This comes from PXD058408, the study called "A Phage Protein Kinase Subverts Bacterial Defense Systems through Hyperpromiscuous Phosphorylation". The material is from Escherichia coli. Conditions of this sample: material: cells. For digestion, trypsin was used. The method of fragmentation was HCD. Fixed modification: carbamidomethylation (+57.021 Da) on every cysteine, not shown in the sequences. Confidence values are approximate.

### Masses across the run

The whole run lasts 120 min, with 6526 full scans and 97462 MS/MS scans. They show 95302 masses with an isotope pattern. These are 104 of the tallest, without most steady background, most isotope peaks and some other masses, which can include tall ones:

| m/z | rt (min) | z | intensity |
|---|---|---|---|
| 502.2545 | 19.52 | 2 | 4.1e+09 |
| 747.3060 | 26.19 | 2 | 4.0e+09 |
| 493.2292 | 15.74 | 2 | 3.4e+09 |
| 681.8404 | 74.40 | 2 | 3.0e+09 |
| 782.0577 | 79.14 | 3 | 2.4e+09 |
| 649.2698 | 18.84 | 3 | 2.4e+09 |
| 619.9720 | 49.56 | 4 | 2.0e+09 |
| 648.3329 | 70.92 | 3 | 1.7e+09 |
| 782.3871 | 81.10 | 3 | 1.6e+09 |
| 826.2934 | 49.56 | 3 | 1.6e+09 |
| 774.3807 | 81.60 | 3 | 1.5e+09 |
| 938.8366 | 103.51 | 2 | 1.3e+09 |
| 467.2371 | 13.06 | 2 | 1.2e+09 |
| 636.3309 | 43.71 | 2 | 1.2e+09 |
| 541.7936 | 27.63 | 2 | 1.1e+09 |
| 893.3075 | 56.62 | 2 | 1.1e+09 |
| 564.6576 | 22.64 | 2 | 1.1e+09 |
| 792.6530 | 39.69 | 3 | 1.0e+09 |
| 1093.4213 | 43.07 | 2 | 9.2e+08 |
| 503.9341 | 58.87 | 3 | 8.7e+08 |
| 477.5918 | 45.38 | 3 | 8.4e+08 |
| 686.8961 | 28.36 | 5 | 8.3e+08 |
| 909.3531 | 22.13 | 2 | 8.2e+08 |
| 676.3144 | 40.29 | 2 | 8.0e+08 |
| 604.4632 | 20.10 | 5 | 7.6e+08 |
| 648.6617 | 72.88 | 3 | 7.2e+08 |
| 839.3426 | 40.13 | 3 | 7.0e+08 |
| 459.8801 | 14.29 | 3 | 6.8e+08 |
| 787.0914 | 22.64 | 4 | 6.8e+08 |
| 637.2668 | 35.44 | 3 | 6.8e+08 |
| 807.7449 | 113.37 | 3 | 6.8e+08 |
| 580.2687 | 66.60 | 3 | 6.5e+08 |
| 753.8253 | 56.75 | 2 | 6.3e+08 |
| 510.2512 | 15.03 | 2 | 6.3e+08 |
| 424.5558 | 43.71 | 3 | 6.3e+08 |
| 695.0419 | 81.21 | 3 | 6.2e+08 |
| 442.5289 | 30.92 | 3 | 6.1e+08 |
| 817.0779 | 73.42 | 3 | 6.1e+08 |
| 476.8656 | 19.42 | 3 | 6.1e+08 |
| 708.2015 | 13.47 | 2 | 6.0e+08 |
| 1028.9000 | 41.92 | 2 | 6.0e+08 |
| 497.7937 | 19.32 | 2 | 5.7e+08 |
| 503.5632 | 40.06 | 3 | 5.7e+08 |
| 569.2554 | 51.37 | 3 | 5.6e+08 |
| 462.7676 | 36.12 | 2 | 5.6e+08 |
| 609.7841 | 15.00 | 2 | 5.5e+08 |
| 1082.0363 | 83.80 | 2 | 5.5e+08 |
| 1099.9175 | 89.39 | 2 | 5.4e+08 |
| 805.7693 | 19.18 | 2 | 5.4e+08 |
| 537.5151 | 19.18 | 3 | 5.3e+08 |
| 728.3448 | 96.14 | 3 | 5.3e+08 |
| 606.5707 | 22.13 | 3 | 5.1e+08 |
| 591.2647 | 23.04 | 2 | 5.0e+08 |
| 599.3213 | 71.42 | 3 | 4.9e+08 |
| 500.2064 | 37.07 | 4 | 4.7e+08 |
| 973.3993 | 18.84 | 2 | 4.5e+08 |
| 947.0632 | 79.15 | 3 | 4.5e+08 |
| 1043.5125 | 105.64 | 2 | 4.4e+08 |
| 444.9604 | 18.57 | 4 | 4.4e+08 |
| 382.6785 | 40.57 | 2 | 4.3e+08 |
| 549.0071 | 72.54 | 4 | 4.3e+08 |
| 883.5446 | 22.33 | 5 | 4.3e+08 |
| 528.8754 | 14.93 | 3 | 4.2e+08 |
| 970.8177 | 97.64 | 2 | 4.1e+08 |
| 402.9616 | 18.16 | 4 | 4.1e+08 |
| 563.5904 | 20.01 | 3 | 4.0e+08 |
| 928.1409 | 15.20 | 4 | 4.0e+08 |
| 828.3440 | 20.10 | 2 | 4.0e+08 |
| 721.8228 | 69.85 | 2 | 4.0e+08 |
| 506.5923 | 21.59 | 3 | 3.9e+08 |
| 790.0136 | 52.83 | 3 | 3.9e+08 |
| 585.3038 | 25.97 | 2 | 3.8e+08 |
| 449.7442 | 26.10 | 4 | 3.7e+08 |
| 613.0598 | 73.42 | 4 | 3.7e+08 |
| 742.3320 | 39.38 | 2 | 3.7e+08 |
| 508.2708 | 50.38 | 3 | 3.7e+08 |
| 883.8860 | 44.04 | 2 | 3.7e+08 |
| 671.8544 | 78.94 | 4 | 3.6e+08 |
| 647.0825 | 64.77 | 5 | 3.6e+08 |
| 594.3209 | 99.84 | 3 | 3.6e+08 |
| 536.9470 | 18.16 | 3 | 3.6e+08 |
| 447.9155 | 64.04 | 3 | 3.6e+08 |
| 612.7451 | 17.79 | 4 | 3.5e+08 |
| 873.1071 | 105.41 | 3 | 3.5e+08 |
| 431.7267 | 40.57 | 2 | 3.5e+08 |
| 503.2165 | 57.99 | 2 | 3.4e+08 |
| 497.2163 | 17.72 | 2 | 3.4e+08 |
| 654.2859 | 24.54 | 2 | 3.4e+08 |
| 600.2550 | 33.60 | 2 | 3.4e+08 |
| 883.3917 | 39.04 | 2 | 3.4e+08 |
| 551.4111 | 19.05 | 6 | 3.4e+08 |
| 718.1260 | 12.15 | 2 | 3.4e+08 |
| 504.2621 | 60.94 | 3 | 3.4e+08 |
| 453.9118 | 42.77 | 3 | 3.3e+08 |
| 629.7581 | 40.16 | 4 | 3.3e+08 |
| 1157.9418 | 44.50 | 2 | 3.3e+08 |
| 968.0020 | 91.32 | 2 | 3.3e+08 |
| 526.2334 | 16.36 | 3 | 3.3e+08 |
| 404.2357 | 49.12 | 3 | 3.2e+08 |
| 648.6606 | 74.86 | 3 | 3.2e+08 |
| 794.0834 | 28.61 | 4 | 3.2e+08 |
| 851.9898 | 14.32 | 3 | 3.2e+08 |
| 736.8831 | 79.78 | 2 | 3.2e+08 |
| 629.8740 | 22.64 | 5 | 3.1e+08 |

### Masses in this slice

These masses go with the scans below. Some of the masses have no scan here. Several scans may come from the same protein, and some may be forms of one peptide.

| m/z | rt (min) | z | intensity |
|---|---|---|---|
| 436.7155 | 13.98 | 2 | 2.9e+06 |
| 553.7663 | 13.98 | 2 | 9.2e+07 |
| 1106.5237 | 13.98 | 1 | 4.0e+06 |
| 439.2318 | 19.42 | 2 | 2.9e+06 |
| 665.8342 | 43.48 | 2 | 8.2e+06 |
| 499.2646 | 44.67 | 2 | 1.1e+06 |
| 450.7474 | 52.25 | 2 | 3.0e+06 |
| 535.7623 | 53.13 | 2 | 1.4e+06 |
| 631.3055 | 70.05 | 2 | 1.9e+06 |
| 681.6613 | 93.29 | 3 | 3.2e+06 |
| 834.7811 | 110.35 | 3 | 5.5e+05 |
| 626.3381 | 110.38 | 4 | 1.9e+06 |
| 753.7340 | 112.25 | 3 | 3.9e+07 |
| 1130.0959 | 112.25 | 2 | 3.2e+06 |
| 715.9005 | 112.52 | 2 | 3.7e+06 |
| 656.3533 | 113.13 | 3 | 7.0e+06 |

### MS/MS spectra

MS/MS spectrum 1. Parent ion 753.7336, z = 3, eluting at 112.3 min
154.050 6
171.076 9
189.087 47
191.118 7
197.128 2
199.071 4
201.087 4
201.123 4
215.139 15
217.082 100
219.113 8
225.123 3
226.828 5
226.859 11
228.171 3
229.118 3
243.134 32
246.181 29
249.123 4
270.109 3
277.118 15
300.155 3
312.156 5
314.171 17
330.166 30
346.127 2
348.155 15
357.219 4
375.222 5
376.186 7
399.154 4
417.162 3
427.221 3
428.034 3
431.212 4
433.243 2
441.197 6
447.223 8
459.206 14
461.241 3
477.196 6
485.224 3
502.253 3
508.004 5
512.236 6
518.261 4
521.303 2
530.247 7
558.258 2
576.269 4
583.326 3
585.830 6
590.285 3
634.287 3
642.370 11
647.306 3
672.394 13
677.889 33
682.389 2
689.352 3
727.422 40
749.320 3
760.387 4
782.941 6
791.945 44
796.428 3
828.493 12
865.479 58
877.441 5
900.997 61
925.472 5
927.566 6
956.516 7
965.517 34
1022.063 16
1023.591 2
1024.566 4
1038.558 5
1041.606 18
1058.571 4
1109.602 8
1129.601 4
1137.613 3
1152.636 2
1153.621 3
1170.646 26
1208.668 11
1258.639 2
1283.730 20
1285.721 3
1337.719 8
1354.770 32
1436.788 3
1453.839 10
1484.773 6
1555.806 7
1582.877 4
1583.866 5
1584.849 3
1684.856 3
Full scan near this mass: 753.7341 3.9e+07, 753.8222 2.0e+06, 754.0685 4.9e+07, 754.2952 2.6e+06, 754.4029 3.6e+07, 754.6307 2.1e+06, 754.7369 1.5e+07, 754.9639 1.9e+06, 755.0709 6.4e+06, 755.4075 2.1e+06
Explained peaks: 246.181: y2 +VK; 375.222: y3 +E; 672.394: y6 +PTV; 828.493: y7 +R; 927.566: y8 +V; 1041.606: y9 +N; 521.303: y9++; 1170.646: y10 +E; 585.830: y10++; 1283.730: y11 +L; 642.370: y11++; 1354.770: y12 +A; 677.889: y12++; 1453.839: y13 +V; 727.422: y13++; 1582.877: y14 +E; 791.945: y14++; 865.479: y15++ +F; 900.997: y16++ +A; 965.517: y17++ +E; 1022.063: y18++ +L; 217.082: b2 +SE; 330.166: b3 +L; 459.206: b4 +E; 530.247: b5 +A; 1684.856: b15; 228.171: y2-H2O; 1023.591: y9-H2O; 1152.636: y10-H2O; 1153.621: y10-NH3; 782.941: y14-H2O++; 956.516: y17-H2O++; 199.071: b2-H2O; 312.156: b3-H2O; 441.197: b4-H2O; 512.236: b5-H2O; 189.087: a2; 431.212: a4; 502.253: a5; 191.118: int AF-CO; 201.087: int EA; 201.123: int TV; 215.139: int EL-CO; 219.113: int AF; 225.123: int EL-H2O; 229.118: int EV; 243.134: int EL; 249.123: int FE-CO; 277.118: int FE; 300.155: int EVA; 314.171: int LEA; 348.155: int EAF; 376.186: int FEV; 427.221: int PTVE; 447.223: int AFEV; 461.241: int LEAF; 477.196: int EAFE
Top hit: SELEAFEVALENVRPTVEVK (confident)
Protein: Small ribosomal subunit protein uS7 (rpsG, P02359)

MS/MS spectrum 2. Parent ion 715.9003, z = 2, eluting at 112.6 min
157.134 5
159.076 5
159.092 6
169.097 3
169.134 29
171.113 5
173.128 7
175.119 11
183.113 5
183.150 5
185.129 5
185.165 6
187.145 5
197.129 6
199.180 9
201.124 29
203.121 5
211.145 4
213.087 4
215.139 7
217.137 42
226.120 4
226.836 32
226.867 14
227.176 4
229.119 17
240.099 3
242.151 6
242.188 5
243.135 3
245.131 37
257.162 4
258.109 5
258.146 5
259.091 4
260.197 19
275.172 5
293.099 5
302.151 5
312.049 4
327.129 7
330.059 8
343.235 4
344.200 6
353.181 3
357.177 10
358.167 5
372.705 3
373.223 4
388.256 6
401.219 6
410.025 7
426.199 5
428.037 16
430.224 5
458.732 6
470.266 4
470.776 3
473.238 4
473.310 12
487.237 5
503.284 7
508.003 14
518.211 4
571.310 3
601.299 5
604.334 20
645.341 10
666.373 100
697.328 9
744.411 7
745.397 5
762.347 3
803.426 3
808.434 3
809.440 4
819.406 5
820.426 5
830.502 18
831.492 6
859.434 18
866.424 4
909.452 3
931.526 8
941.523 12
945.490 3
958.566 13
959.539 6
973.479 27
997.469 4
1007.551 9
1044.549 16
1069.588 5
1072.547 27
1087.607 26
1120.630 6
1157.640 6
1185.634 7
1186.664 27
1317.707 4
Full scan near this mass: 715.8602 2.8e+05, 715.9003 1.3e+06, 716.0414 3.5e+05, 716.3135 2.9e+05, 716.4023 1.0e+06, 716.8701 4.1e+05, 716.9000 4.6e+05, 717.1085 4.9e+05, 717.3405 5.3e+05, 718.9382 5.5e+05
Explained peaks: 275.172: y2 +QK; 388.256: y3 +L; 503.284: y4 +D; 604.334: y5 +T; 830.502: y7 +IL; 958.566: y8 +Q; 1087.607: y9 +E; 1186.664: y10 +V; 1317.707: y11 +M; 245.131: b2 +LM; 344.200: b3 +V; 473.238: b4 +E; 601.299: b5 +Q; 257.162: y2-H2O; 258.146: y2-NH3; 941.523: y8-NH3; 470.776: y8-H2O++; 1069.588: y9-H2O; 217.137: a2; 357.177: int VEQ
Top hit: LMVEQILTDLQK (confident)
Protein: UDP-glucose 4-epimerase (galE, P09147)

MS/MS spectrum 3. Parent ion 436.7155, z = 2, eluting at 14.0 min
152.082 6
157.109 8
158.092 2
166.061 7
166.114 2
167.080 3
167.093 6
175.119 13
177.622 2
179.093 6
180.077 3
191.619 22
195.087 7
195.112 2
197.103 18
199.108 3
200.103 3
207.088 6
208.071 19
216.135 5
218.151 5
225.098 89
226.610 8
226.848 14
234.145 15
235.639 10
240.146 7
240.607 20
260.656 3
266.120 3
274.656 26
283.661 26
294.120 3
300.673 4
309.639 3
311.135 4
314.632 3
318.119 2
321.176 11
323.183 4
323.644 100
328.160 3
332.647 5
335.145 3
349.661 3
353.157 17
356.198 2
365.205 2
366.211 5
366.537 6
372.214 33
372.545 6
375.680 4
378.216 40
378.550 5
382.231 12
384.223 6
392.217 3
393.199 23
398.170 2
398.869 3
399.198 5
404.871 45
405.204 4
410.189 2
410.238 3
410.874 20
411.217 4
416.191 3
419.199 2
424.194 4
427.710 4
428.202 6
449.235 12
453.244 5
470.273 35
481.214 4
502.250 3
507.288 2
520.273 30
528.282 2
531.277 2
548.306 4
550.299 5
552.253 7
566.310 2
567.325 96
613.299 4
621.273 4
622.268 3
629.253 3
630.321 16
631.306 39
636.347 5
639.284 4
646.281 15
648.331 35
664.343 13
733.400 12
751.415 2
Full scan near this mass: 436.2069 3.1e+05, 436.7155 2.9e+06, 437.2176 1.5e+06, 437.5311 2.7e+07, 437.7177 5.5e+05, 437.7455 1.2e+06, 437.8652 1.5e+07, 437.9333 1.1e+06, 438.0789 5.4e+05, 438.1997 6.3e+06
Explained peaks: 234.145: y2 +SK; 321.176: y3 +S; 392.217: y4 +A; 449.235: y5 +G; 520.273: y6 +A; 648.331: y7 +Q; 393.199: y8++ +H; 225.098: b2 +SH; 353.157: b3 +Q; 424.194: b4 +A; 481.214: b5 +G; 552.253: b6 +A; 639.284: b7 +S; 216.135: y2-H2O; 630.321: y7-H2O; 631.306: y7-NH3; 207.088: b2-H2O; 335.145: b3-H2O; 621.273: b7-H2O; 197.103: a2; 427.710: precursor-H2O++; 428.202: precursor-NH3++; 200.103: int AGA; 328.160: int QAGA
Top hit: SHQAGASSK (confident)
Protein: Small ribosomal subunit protein uS7 (rpsG, P02359)

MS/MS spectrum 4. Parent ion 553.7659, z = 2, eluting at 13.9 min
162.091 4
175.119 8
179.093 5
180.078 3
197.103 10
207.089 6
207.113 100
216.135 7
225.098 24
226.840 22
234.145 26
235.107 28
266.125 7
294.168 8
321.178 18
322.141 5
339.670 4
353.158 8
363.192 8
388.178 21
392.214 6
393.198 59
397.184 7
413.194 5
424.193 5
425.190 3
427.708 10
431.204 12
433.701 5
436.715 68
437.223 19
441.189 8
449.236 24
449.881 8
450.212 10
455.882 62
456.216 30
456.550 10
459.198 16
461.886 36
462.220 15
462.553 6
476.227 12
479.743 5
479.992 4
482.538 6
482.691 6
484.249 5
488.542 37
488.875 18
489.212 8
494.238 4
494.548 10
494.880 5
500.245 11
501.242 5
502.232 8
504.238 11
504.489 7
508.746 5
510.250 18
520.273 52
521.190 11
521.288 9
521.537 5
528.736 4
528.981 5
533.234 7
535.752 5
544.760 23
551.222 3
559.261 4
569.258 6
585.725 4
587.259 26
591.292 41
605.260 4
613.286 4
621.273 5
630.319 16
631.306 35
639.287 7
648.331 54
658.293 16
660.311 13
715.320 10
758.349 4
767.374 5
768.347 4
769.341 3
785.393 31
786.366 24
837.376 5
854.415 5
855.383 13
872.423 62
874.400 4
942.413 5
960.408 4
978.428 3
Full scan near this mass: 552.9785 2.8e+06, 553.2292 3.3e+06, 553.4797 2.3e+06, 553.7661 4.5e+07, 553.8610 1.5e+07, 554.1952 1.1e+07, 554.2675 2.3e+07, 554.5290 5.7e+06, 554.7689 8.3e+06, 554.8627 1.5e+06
Against scan 3, the neutral mass is about 234.10 Da heavier. The two peak together, so the shorter may have broken off the longer in the ion source. Shared peaks include that scan's y2, y3, y4, y5, y6, y7 and y8++. Moved by the same mass: scan 3's b2 to 459.198 (b4 here), b3 to 587.259 (b5 here), b4 to 658.293 (b6 here), b5 to 715.320 (b7 here).
Explained peaks: 234.145: y2 +SK; 321.178: y3 +S; 392.214: y4 +A; 449.236: y5 +G; 520.273: y6 +A; 648.331: y7 +Q; 785.393: y8 +H; 393.198: y8++; 872.423: y9 +S; 436.715: y9++; 510.250: y10++ +F; 235.107: b2 +SF; 322.141: b3 +S; 459.198: b4 +H; 587.259: b5 +Q; 658.293: b6 +A; 715.320: b7 +G; 960.408: b10 +ASS; 216.135: y2-H2O; 630.319: y7-H2O; 631.306: y7-NH3; 767.374: y8-H2O; 854.415: y9-H2O; 427.708: y9-H2O++; 501.242: y10-H2O++; 441.189: b4-H2O; 768.347: b8-H2O; 855.383: b9-H2O; 942.413: b10-H2O; 207.113: a2; 431.204: a4; 559.261: a5; 544.760: precursor-H2O++; 197.103: int SH-CO; 207.089: int SH-H2O; 225.098: int SH; 266.125: int HQ; 353.158: int SHQ; 424.193: int SHQA
Top hit: SFSHQAGASSK (confident)
Protein: Small ribosomal subunit protein uS7 (rpsG, P02359)

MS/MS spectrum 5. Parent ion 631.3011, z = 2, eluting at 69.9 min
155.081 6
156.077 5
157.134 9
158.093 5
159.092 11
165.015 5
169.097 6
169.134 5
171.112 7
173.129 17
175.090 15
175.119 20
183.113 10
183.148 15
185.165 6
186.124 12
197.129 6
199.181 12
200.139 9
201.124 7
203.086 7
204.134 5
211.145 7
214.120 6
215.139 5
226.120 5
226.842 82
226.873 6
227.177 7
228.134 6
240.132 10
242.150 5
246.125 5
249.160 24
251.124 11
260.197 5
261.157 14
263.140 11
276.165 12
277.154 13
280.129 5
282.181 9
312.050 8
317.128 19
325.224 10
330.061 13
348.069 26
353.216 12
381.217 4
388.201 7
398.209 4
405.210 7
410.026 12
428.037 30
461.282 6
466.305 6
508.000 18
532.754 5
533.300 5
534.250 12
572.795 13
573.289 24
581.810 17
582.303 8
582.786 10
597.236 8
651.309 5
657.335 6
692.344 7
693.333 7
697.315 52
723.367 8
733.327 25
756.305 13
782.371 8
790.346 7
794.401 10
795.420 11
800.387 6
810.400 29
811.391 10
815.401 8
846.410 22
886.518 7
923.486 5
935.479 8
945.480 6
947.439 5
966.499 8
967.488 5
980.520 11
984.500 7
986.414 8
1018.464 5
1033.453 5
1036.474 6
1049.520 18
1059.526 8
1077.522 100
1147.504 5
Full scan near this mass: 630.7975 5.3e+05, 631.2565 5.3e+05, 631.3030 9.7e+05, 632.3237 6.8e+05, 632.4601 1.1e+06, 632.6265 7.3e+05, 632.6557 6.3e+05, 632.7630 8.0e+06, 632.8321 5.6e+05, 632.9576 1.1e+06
Explained peaks: 261.157: y2 +NK; 733.327: y6; 846.410: y7 +L; 945.480: y8 +V; 1059.526: y9 +N; 203.086: b2 +AM; 317.128: b3 +N; 175.090: a2; 159.092: immonium W
Top hit: AMNVLGNDWNK (likely)
Protein: DNA gyrase subunit A (gyrA, P0AES4), if the peptide is right

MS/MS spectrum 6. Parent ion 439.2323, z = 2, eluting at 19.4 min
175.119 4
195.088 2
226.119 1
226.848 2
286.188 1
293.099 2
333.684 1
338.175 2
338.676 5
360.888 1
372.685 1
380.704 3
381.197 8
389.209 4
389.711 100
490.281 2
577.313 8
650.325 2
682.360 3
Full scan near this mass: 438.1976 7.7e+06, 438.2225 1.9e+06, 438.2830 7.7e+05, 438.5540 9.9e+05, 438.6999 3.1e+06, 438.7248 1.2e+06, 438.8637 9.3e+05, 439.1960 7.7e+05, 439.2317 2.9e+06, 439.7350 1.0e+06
Explained peaks: 175.119: y1 +R; 490.281: y4 +MAL; 577.313: y5 +S
Top hit: GDKSMALR (probable)
Protein: Small ribosomal subunit protein uS7 (rpsG, P02359)

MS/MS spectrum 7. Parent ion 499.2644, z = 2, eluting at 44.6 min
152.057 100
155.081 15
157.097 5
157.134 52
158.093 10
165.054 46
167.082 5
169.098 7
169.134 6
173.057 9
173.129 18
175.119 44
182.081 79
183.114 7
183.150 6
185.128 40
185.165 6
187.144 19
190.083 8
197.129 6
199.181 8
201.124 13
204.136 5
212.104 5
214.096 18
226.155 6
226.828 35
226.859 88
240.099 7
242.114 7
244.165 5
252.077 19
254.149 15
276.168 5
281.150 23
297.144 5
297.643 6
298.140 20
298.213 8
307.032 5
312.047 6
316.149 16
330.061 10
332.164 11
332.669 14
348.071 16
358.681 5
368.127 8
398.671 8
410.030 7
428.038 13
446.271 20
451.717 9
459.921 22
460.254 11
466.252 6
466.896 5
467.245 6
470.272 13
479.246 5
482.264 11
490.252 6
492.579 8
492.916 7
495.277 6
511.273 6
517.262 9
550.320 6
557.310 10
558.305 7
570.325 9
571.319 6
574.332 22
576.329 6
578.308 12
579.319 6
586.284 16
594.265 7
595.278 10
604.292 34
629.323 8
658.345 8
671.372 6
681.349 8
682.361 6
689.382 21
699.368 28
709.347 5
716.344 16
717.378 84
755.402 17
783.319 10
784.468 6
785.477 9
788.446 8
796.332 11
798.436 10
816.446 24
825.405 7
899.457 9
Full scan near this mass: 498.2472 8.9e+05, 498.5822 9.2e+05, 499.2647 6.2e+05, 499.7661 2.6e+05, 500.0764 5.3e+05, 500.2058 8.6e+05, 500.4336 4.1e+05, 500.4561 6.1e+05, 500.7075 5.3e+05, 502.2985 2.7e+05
Explained peaks: 182.081: y1 +Y; 281.150: y2 +V; 681.349: y6; 517.262: b5; 604.292: b6 +S; 717.378: b7 +I; 816.446: b8 +V; 586.284: b6-H2O; 699.368: b7-H2O; 798.436: b8-H2O; 689.382: a7; 788.446: a8
Top hit: KSTAESIVY (confident)
Protein: Small ribosomal subunit protein uS7 (rpsG, P02359)

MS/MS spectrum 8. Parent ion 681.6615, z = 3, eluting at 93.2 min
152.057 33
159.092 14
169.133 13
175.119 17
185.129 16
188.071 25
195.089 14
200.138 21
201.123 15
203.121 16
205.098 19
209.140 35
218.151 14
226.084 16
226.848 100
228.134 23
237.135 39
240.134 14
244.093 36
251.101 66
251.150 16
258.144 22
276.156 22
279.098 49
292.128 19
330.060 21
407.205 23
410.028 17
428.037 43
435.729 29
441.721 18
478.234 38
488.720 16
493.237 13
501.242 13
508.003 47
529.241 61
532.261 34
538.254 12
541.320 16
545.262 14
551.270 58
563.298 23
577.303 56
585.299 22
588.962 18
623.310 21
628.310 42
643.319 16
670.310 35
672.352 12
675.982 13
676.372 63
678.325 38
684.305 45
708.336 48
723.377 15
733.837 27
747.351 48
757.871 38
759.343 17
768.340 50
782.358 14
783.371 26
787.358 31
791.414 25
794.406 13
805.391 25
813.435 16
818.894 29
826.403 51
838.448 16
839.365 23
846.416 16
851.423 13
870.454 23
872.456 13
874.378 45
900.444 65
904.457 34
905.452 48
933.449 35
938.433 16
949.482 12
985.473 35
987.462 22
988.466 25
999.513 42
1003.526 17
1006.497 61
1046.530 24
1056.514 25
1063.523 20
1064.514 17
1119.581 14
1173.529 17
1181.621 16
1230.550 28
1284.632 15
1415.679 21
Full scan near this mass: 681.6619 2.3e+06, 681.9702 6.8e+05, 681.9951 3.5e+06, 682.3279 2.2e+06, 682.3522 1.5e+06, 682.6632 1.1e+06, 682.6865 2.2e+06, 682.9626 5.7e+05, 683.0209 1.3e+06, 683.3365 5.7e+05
Explained peaks: 276.156: y2 +EK; 478.234: y4 +AM; 577.303: y5 +V; 676.372: y6 +V; 813.435: y7 +H; 870.454: y8 +G; 435.729: y8++; 985.473: y9 +D; 493.237: y9++; 1056.514: y10 +A; 585.299: y11++ +L; 1284.632: y12 +D; 1415.679: y13 +M; 708.336: y13++; 757.871: y14++ +V; 826.403: y15++ +H; 551.270: y15+++; 588.962: y16+++ +I; 643.319: y17+++ +Y; 279.098: b2 +DY; 529.241: b4 +IH; 628.310: b5 +V; 759.343: b6 +M; 874.378: b7 +D; 987.462: b8 +L; 1173.529: b10 +AD; 1230.550: b11 +G; 684.305: b12++ +H; 733.837: b13++ +V; 783.371: b14++ +V; 818.894: b15++ +A; 258.144: y2-H2O; 251.101: a2; 501.242: a4; 675.982: precursor-NH3+++; 244.093: int ADG; 988.466: b8 13C
Top hit: DYIHVMDLADGHVVAMEK (confident)
Protein: UDP-glucose 4-epimerase (galE, P09147)
Looks chimeric with: DRVEDATLVLSVGDEVEAK/3 at m/z 682.35, with 218.151: y2; 747.351: y7; 787.358: b7; 846.416: y8; 900.444: b8; 933.449: y9; 999.513: b9

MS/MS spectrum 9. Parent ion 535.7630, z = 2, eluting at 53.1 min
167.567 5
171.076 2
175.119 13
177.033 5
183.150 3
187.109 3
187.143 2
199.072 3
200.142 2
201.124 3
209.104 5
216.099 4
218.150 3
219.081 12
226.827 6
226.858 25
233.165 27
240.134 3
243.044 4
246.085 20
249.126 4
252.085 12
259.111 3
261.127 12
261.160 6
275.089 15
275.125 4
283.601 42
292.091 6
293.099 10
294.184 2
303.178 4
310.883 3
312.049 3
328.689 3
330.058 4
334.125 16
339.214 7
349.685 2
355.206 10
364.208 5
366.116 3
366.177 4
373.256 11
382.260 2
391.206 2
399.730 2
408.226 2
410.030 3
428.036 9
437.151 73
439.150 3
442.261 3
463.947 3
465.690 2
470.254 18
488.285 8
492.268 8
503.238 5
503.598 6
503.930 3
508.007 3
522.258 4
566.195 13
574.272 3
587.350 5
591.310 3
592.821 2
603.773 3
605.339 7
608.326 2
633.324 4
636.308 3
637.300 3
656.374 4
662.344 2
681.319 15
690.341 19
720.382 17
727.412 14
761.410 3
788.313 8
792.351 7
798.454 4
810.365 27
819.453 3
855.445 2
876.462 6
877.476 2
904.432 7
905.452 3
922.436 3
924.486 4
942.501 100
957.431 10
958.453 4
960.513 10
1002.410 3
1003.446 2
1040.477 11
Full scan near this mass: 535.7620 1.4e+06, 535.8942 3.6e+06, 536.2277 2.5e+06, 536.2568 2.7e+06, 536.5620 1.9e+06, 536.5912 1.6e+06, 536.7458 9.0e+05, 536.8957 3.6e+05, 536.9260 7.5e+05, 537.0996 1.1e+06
Explained peaks: 294.184: y2 +FK; 408.226: y3 +N; 681.319: y6 +GSE; 810.365: y7 +E; 957.431: y8 +F; 261.160: b2 +LF; 792.351: y7-H2O; 233.165: a2
Top hit: LFEGSENFK (probable)
Protein: ADP-L-glycero-D-manno-heptose-6-epimerase (hldD, P67911)

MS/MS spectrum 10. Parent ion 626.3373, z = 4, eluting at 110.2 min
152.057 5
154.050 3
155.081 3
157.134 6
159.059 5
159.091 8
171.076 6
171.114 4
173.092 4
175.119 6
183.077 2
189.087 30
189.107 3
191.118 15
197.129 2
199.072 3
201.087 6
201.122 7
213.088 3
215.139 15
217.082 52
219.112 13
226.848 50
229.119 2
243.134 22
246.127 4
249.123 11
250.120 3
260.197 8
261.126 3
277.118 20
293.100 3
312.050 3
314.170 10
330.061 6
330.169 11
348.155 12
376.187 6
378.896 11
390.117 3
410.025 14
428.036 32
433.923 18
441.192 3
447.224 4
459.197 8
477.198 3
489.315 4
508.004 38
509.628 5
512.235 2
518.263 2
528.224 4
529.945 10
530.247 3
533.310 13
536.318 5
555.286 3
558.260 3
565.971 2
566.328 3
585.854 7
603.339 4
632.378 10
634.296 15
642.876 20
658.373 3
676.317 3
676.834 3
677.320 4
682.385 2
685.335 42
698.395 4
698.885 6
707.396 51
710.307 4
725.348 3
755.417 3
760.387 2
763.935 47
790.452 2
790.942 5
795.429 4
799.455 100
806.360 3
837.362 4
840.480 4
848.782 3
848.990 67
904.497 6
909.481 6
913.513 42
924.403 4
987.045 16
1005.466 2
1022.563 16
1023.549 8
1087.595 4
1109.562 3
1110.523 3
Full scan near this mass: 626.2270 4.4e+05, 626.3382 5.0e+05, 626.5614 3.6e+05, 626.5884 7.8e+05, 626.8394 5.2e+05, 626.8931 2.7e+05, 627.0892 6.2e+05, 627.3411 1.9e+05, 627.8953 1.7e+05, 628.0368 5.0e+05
Compared with scan 1, the neutral mass is about 243.14 Da heavier. Shared peaks include that scan's b2, b3 and b5. Moved by the same mass, divided by the ion's charge: scan 1's y2 to 489.315 (y4 here), y9++ to 642.876 (y11++ here), y10++ to 707.396 (y12++ here), y11++ to 763.935 (y13++ here), y12++ to 799.455 (y14++ here).
Explained peaks: 175.119: y1 +R; 489.315: y4 +VKS; 536.318: y9++; 585.854: y10++ +V; 642.876: y11++ +N; 707.396: y12++ +E; 763.935: y13++ +L; 509.628: y13+++; 799.455: y14++ +A; 533.310: y14+++; 848.990: y15++ +V; 566.328: y15+++; 913.513: y16++ +E; 987.045: y17++ +F; 658.373: y17+++; 1022.563: y18++ +A; 217.082: b2 +SE; 330.169: b3 +L; 530.247: b5 +EA; 677.320: b6 +F; 806.360: b7 +E; 698.395: y12-H2O++; 698.885: y12-NH3++; 755.417: y13-NH3++; 790.452: y14-H2O++; 790.942: y14-NH3++; 840.480: y15-NH3++; 904.497: y16-H2O++; 199.072: b2-H2O; 441.192: b4-H2O; 512.235: b5-H2O; 189.087: a2; 171.114: int VA; 173.092: int EA-CO; 183.077: int EA-H2O; 191.118: int AF-CO; 201.087: int EA; 201.122: int TV; 215.139: int EL-CO; 219.112: int AF; 229.119: int EV; 243.134: int EL; 249.123: int FE-CO; 277.118: int FE; 314.170: int LEA; 348.155: int EAF; 376.187: int FEV; 447.224: int AFEV; 477.198: int EAFE
Top hit: SELEAFEVALENVRPTVEVKSR (confident)
Protein: Small ribosomal subunit protein uS7 (rpsG, P02359)

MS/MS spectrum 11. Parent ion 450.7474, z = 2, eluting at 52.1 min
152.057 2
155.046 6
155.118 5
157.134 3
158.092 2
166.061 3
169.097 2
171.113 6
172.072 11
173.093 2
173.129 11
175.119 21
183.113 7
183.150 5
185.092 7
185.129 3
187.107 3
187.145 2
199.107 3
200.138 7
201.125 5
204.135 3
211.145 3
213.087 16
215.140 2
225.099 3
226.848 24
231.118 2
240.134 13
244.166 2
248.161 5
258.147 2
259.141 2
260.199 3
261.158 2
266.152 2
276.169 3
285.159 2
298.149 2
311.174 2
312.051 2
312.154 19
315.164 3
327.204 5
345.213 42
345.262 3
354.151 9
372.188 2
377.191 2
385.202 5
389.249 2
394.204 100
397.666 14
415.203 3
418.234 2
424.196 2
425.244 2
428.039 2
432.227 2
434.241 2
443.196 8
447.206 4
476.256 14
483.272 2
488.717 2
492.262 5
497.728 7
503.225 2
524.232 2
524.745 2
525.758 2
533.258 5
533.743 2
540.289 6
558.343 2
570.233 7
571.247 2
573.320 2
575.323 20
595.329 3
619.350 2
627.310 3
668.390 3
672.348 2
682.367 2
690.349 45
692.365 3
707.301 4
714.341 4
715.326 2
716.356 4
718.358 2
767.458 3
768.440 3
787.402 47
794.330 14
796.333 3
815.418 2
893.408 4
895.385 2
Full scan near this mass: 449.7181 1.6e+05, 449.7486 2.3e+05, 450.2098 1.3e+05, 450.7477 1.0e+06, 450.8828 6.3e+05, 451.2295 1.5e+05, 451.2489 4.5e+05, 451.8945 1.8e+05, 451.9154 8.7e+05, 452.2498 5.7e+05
Explained peaks: 248.161: y2 +TK; 345.213: y3 +P; 476.256: y4 +M; 575.323: y5 +V; 690.349: y6 +D; 787.402: y7 +P; 394.204: y7++; 211.145: b2 +IP; 425.244: b4 +DV; 327.204: y3-H2O; 672.348: y6-H2O; 385.202: y7-H2O++; 183.150: a2; 171.113: int PT-CO; 185.092: int PD-CO; 199.107: int PT; 213.087: int PD; 231.118: int VM; 312.154: int PDV; 443.196: int PDVM
Top hit: IPDVMPTK (confident)
Protein: DNA gyrase subunit A (gyrA, P0AES4)

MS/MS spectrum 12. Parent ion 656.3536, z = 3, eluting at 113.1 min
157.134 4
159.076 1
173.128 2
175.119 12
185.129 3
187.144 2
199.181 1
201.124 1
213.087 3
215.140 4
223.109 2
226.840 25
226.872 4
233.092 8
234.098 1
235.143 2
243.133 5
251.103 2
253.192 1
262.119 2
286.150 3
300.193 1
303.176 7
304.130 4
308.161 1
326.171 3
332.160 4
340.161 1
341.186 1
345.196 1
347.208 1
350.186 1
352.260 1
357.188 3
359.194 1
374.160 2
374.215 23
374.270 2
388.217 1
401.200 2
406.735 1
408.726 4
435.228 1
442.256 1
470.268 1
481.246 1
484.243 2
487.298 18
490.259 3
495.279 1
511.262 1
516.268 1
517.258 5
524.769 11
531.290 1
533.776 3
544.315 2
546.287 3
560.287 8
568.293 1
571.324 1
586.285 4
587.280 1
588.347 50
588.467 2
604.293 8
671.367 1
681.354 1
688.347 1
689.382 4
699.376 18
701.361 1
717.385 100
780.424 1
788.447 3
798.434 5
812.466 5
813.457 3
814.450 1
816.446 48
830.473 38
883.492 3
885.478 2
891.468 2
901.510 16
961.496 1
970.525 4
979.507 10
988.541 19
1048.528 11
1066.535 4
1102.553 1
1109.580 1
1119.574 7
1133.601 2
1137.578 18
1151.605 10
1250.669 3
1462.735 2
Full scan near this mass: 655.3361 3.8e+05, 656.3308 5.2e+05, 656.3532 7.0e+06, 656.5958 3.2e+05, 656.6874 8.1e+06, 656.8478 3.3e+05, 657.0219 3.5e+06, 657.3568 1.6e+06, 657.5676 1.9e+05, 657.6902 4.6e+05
Relative to scan 7, this peptide measures about 969.52 Da heavier. The peaks in common include that scan's b5, b6, b7 and b8. Shifted by that mass: that scan's y1 to 1151.605 (y10 here).
Explained peaks: 175.119: y1 +R; 303.176: y2 +Q; 374.215: y3 +A; 487.298: y4 +L; 588.347: y5 +T; 830.473: y7 +LE; 901.510: y8 +A; 988.541: y9 +S; 1151.605: y10 +Y; 388.217: b4; 517.258: b5 +E; 604.293: b6 +S; 717.385: b7 +I; 359.194: b7++; 816.446: b8 +V; 408.726: b8++; 979.507: b9 +Y; 490.259: b9++; 1066.535: b10 +S; 533.776: b10++; 1137.578: b11 +A; 1250.669: b12 +L; 286.150: y2-NH3; 357.188: y3-NH3; 470.268: y4-NH3; 571.324: y5-NH3; 812.466: y7-H2O; 406.735: y7-H2O++; 883.492: y8-H2O; 442.256: y8-H2O++; 970.525: y9-H2O; 1133.601: y10-H2O; 586.285: b6-H2O; 350.186: b7-H2O++; 798.434: b8-H2O; 961.496: b9-H2O; 1048.528: b10-H2O; 524.769: b10-H2O++; 1119.574: b11-H2O; 560.287: b11-H2O++; 681.354: b13-H2O++; 1462.735: b14-H2O; 689.382: a7; 788.447: a8; 1109.580: a11; 157.134: int AL-CO; 159.076: int SA; 173.128: int SI-CO; 185.129: int AL; 187.144: int TL-CO; 201.124: int SI; 215.140: int TL; 223.109: int YS-CO; 233.092: int YS-H2O; 243.133: int LE; 251.103: int YS; 300.193: int SIV; 401.200: int AESI; 234.098: int YS-H2O 13C
Top hit: KSTAESIVYSALETLAQR (confident)
Protein: Small ribosomal subunit protein uS7 (rpsG, P02359)

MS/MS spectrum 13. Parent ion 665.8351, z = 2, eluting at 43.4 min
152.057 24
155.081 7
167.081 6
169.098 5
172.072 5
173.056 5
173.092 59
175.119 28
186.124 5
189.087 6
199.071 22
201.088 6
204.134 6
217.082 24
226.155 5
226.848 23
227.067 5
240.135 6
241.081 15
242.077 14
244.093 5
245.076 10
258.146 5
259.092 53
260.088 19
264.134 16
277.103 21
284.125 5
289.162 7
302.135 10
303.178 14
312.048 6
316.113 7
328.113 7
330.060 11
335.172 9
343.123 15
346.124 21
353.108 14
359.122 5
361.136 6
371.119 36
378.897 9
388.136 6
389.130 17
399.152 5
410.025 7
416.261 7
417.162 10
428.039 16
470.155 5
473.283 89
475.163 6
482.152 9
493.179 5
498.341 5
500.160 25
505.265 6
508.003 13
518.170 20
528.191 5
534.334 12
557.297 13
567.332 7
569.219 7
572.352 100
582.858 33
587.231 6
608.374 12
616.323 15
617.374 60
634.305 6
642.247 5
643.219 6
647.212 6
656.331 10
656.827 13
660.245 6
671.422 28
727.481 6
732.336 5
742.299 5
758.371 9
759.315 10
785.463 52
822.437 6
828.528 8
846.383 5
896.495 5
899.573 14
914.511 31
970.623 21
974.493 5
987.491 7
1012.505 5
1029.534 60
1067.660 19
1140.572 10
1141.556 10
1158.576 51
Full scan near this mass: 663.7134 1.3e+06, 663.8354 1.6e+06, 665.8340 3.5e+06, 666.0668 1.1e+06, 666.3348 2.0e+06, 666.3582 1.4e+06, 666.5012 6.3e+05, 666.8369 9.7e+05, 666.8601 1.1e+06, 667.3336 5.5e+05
Explained peaks: 175.119: y1 +R; 303.178: y2 +Q; 416.261: y3 +L; 473.283: y4 +G; 572.352: y5 +V; 671.422: y6 +V; 785.463: y7 +N; 914.511: y8 +E; 1029.534: y9 +D; 1158.576: y10 +E; 173.092: b2 +TA; 302.135: b3 +E; 417.162: b4 +D; 660.245: b6 +EN; 759.315: b7 +V; 896.495: y8-H2O; 1012.505: y9-NH3; 1140.572: y10-H2O; 1141.556: y10-NH3; 155.081: b2-H2O; 284.125: b3-H2O; 399.152: b4-H2O; 528.191: b5-H2O; 643.219: b6-NH3; 656.827: precursor-H2O++; 201.088: int AE; 217.082: int ED-CO; 227.067: int ED-H2O; 244.093: int EN; 245.076: int ED; 316.113: int AED; 359.122: int DEN
Top hit: TAEDENVVGLQR (confident)
Protein: DNA gyrase subunit A (gyrA, P0AES4)

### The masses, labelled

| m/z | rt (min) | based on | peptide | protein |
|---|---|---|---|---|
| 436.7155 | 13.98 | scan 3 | SHQAGASSK | rpsG |
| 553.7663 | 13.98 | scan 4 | SFSHQAGASSK | rpsG |
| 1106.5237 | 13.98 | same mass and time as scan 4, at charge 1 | SFSHQAGASSK | rpsG |
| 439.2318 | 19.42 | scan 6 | GDKSMALR | rpsG |
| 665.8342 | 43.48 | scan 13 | TAEDENVVGLQR | gyrA |
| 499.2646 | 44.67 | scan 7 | KSTAESIVY | rpsG |
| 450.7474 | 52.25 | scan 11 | IPDVMPTK | gyrA |
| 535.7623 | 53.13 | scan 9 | LFEGSENFK | hldD |
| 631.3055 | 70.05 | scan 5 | AMNVLGNDWNK (uncertain) | gyrA, if the peptide is right |
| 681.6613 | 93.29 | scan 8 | DYIHVMDLADGHVVAMEK | galE |
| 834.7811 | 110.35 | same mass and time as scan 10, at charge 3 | SELEAFEVALENVRPTVEVKSR | rpsG |
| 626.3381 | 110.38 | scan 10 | SELEAFEVALENVRPTVEVKSR | rpsG |
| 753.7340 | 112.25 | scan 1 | SELEAFEVALENVRPTVEVK | rpsG |
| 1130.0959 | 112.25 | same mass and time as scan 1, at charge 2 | SELEAFEVALENVRPTVEVK | rpsG |
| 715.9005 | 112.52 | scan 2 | LMVEQILTDLQK | galE |
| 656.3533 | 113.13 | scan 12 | KSTAESIVYSALETLAQR | rpsG |

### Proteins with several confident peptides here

- Scans 1, 3, 4, 6, 7, 10 and 12: 7 peptides of Small ribosomal subunit protein uS7 (rpsG, P02359). These scans cover residues 36-53, 57-78, 112-119 and 161-171 of its 179 residues.
- Scans 2 and 8: 2 peptides of UDP-glucose 4-epimerase (galE, P09147). These scans cover residues 154-165 and 232-249 of its 338 residues.
- Scans 11 and 13: 2 peptides of DNA gyrase subunit A (gyrA, P0AES4). These scans cover residues 155-162 and 827-838 of its 875 residues. Scan 5 may belong here too.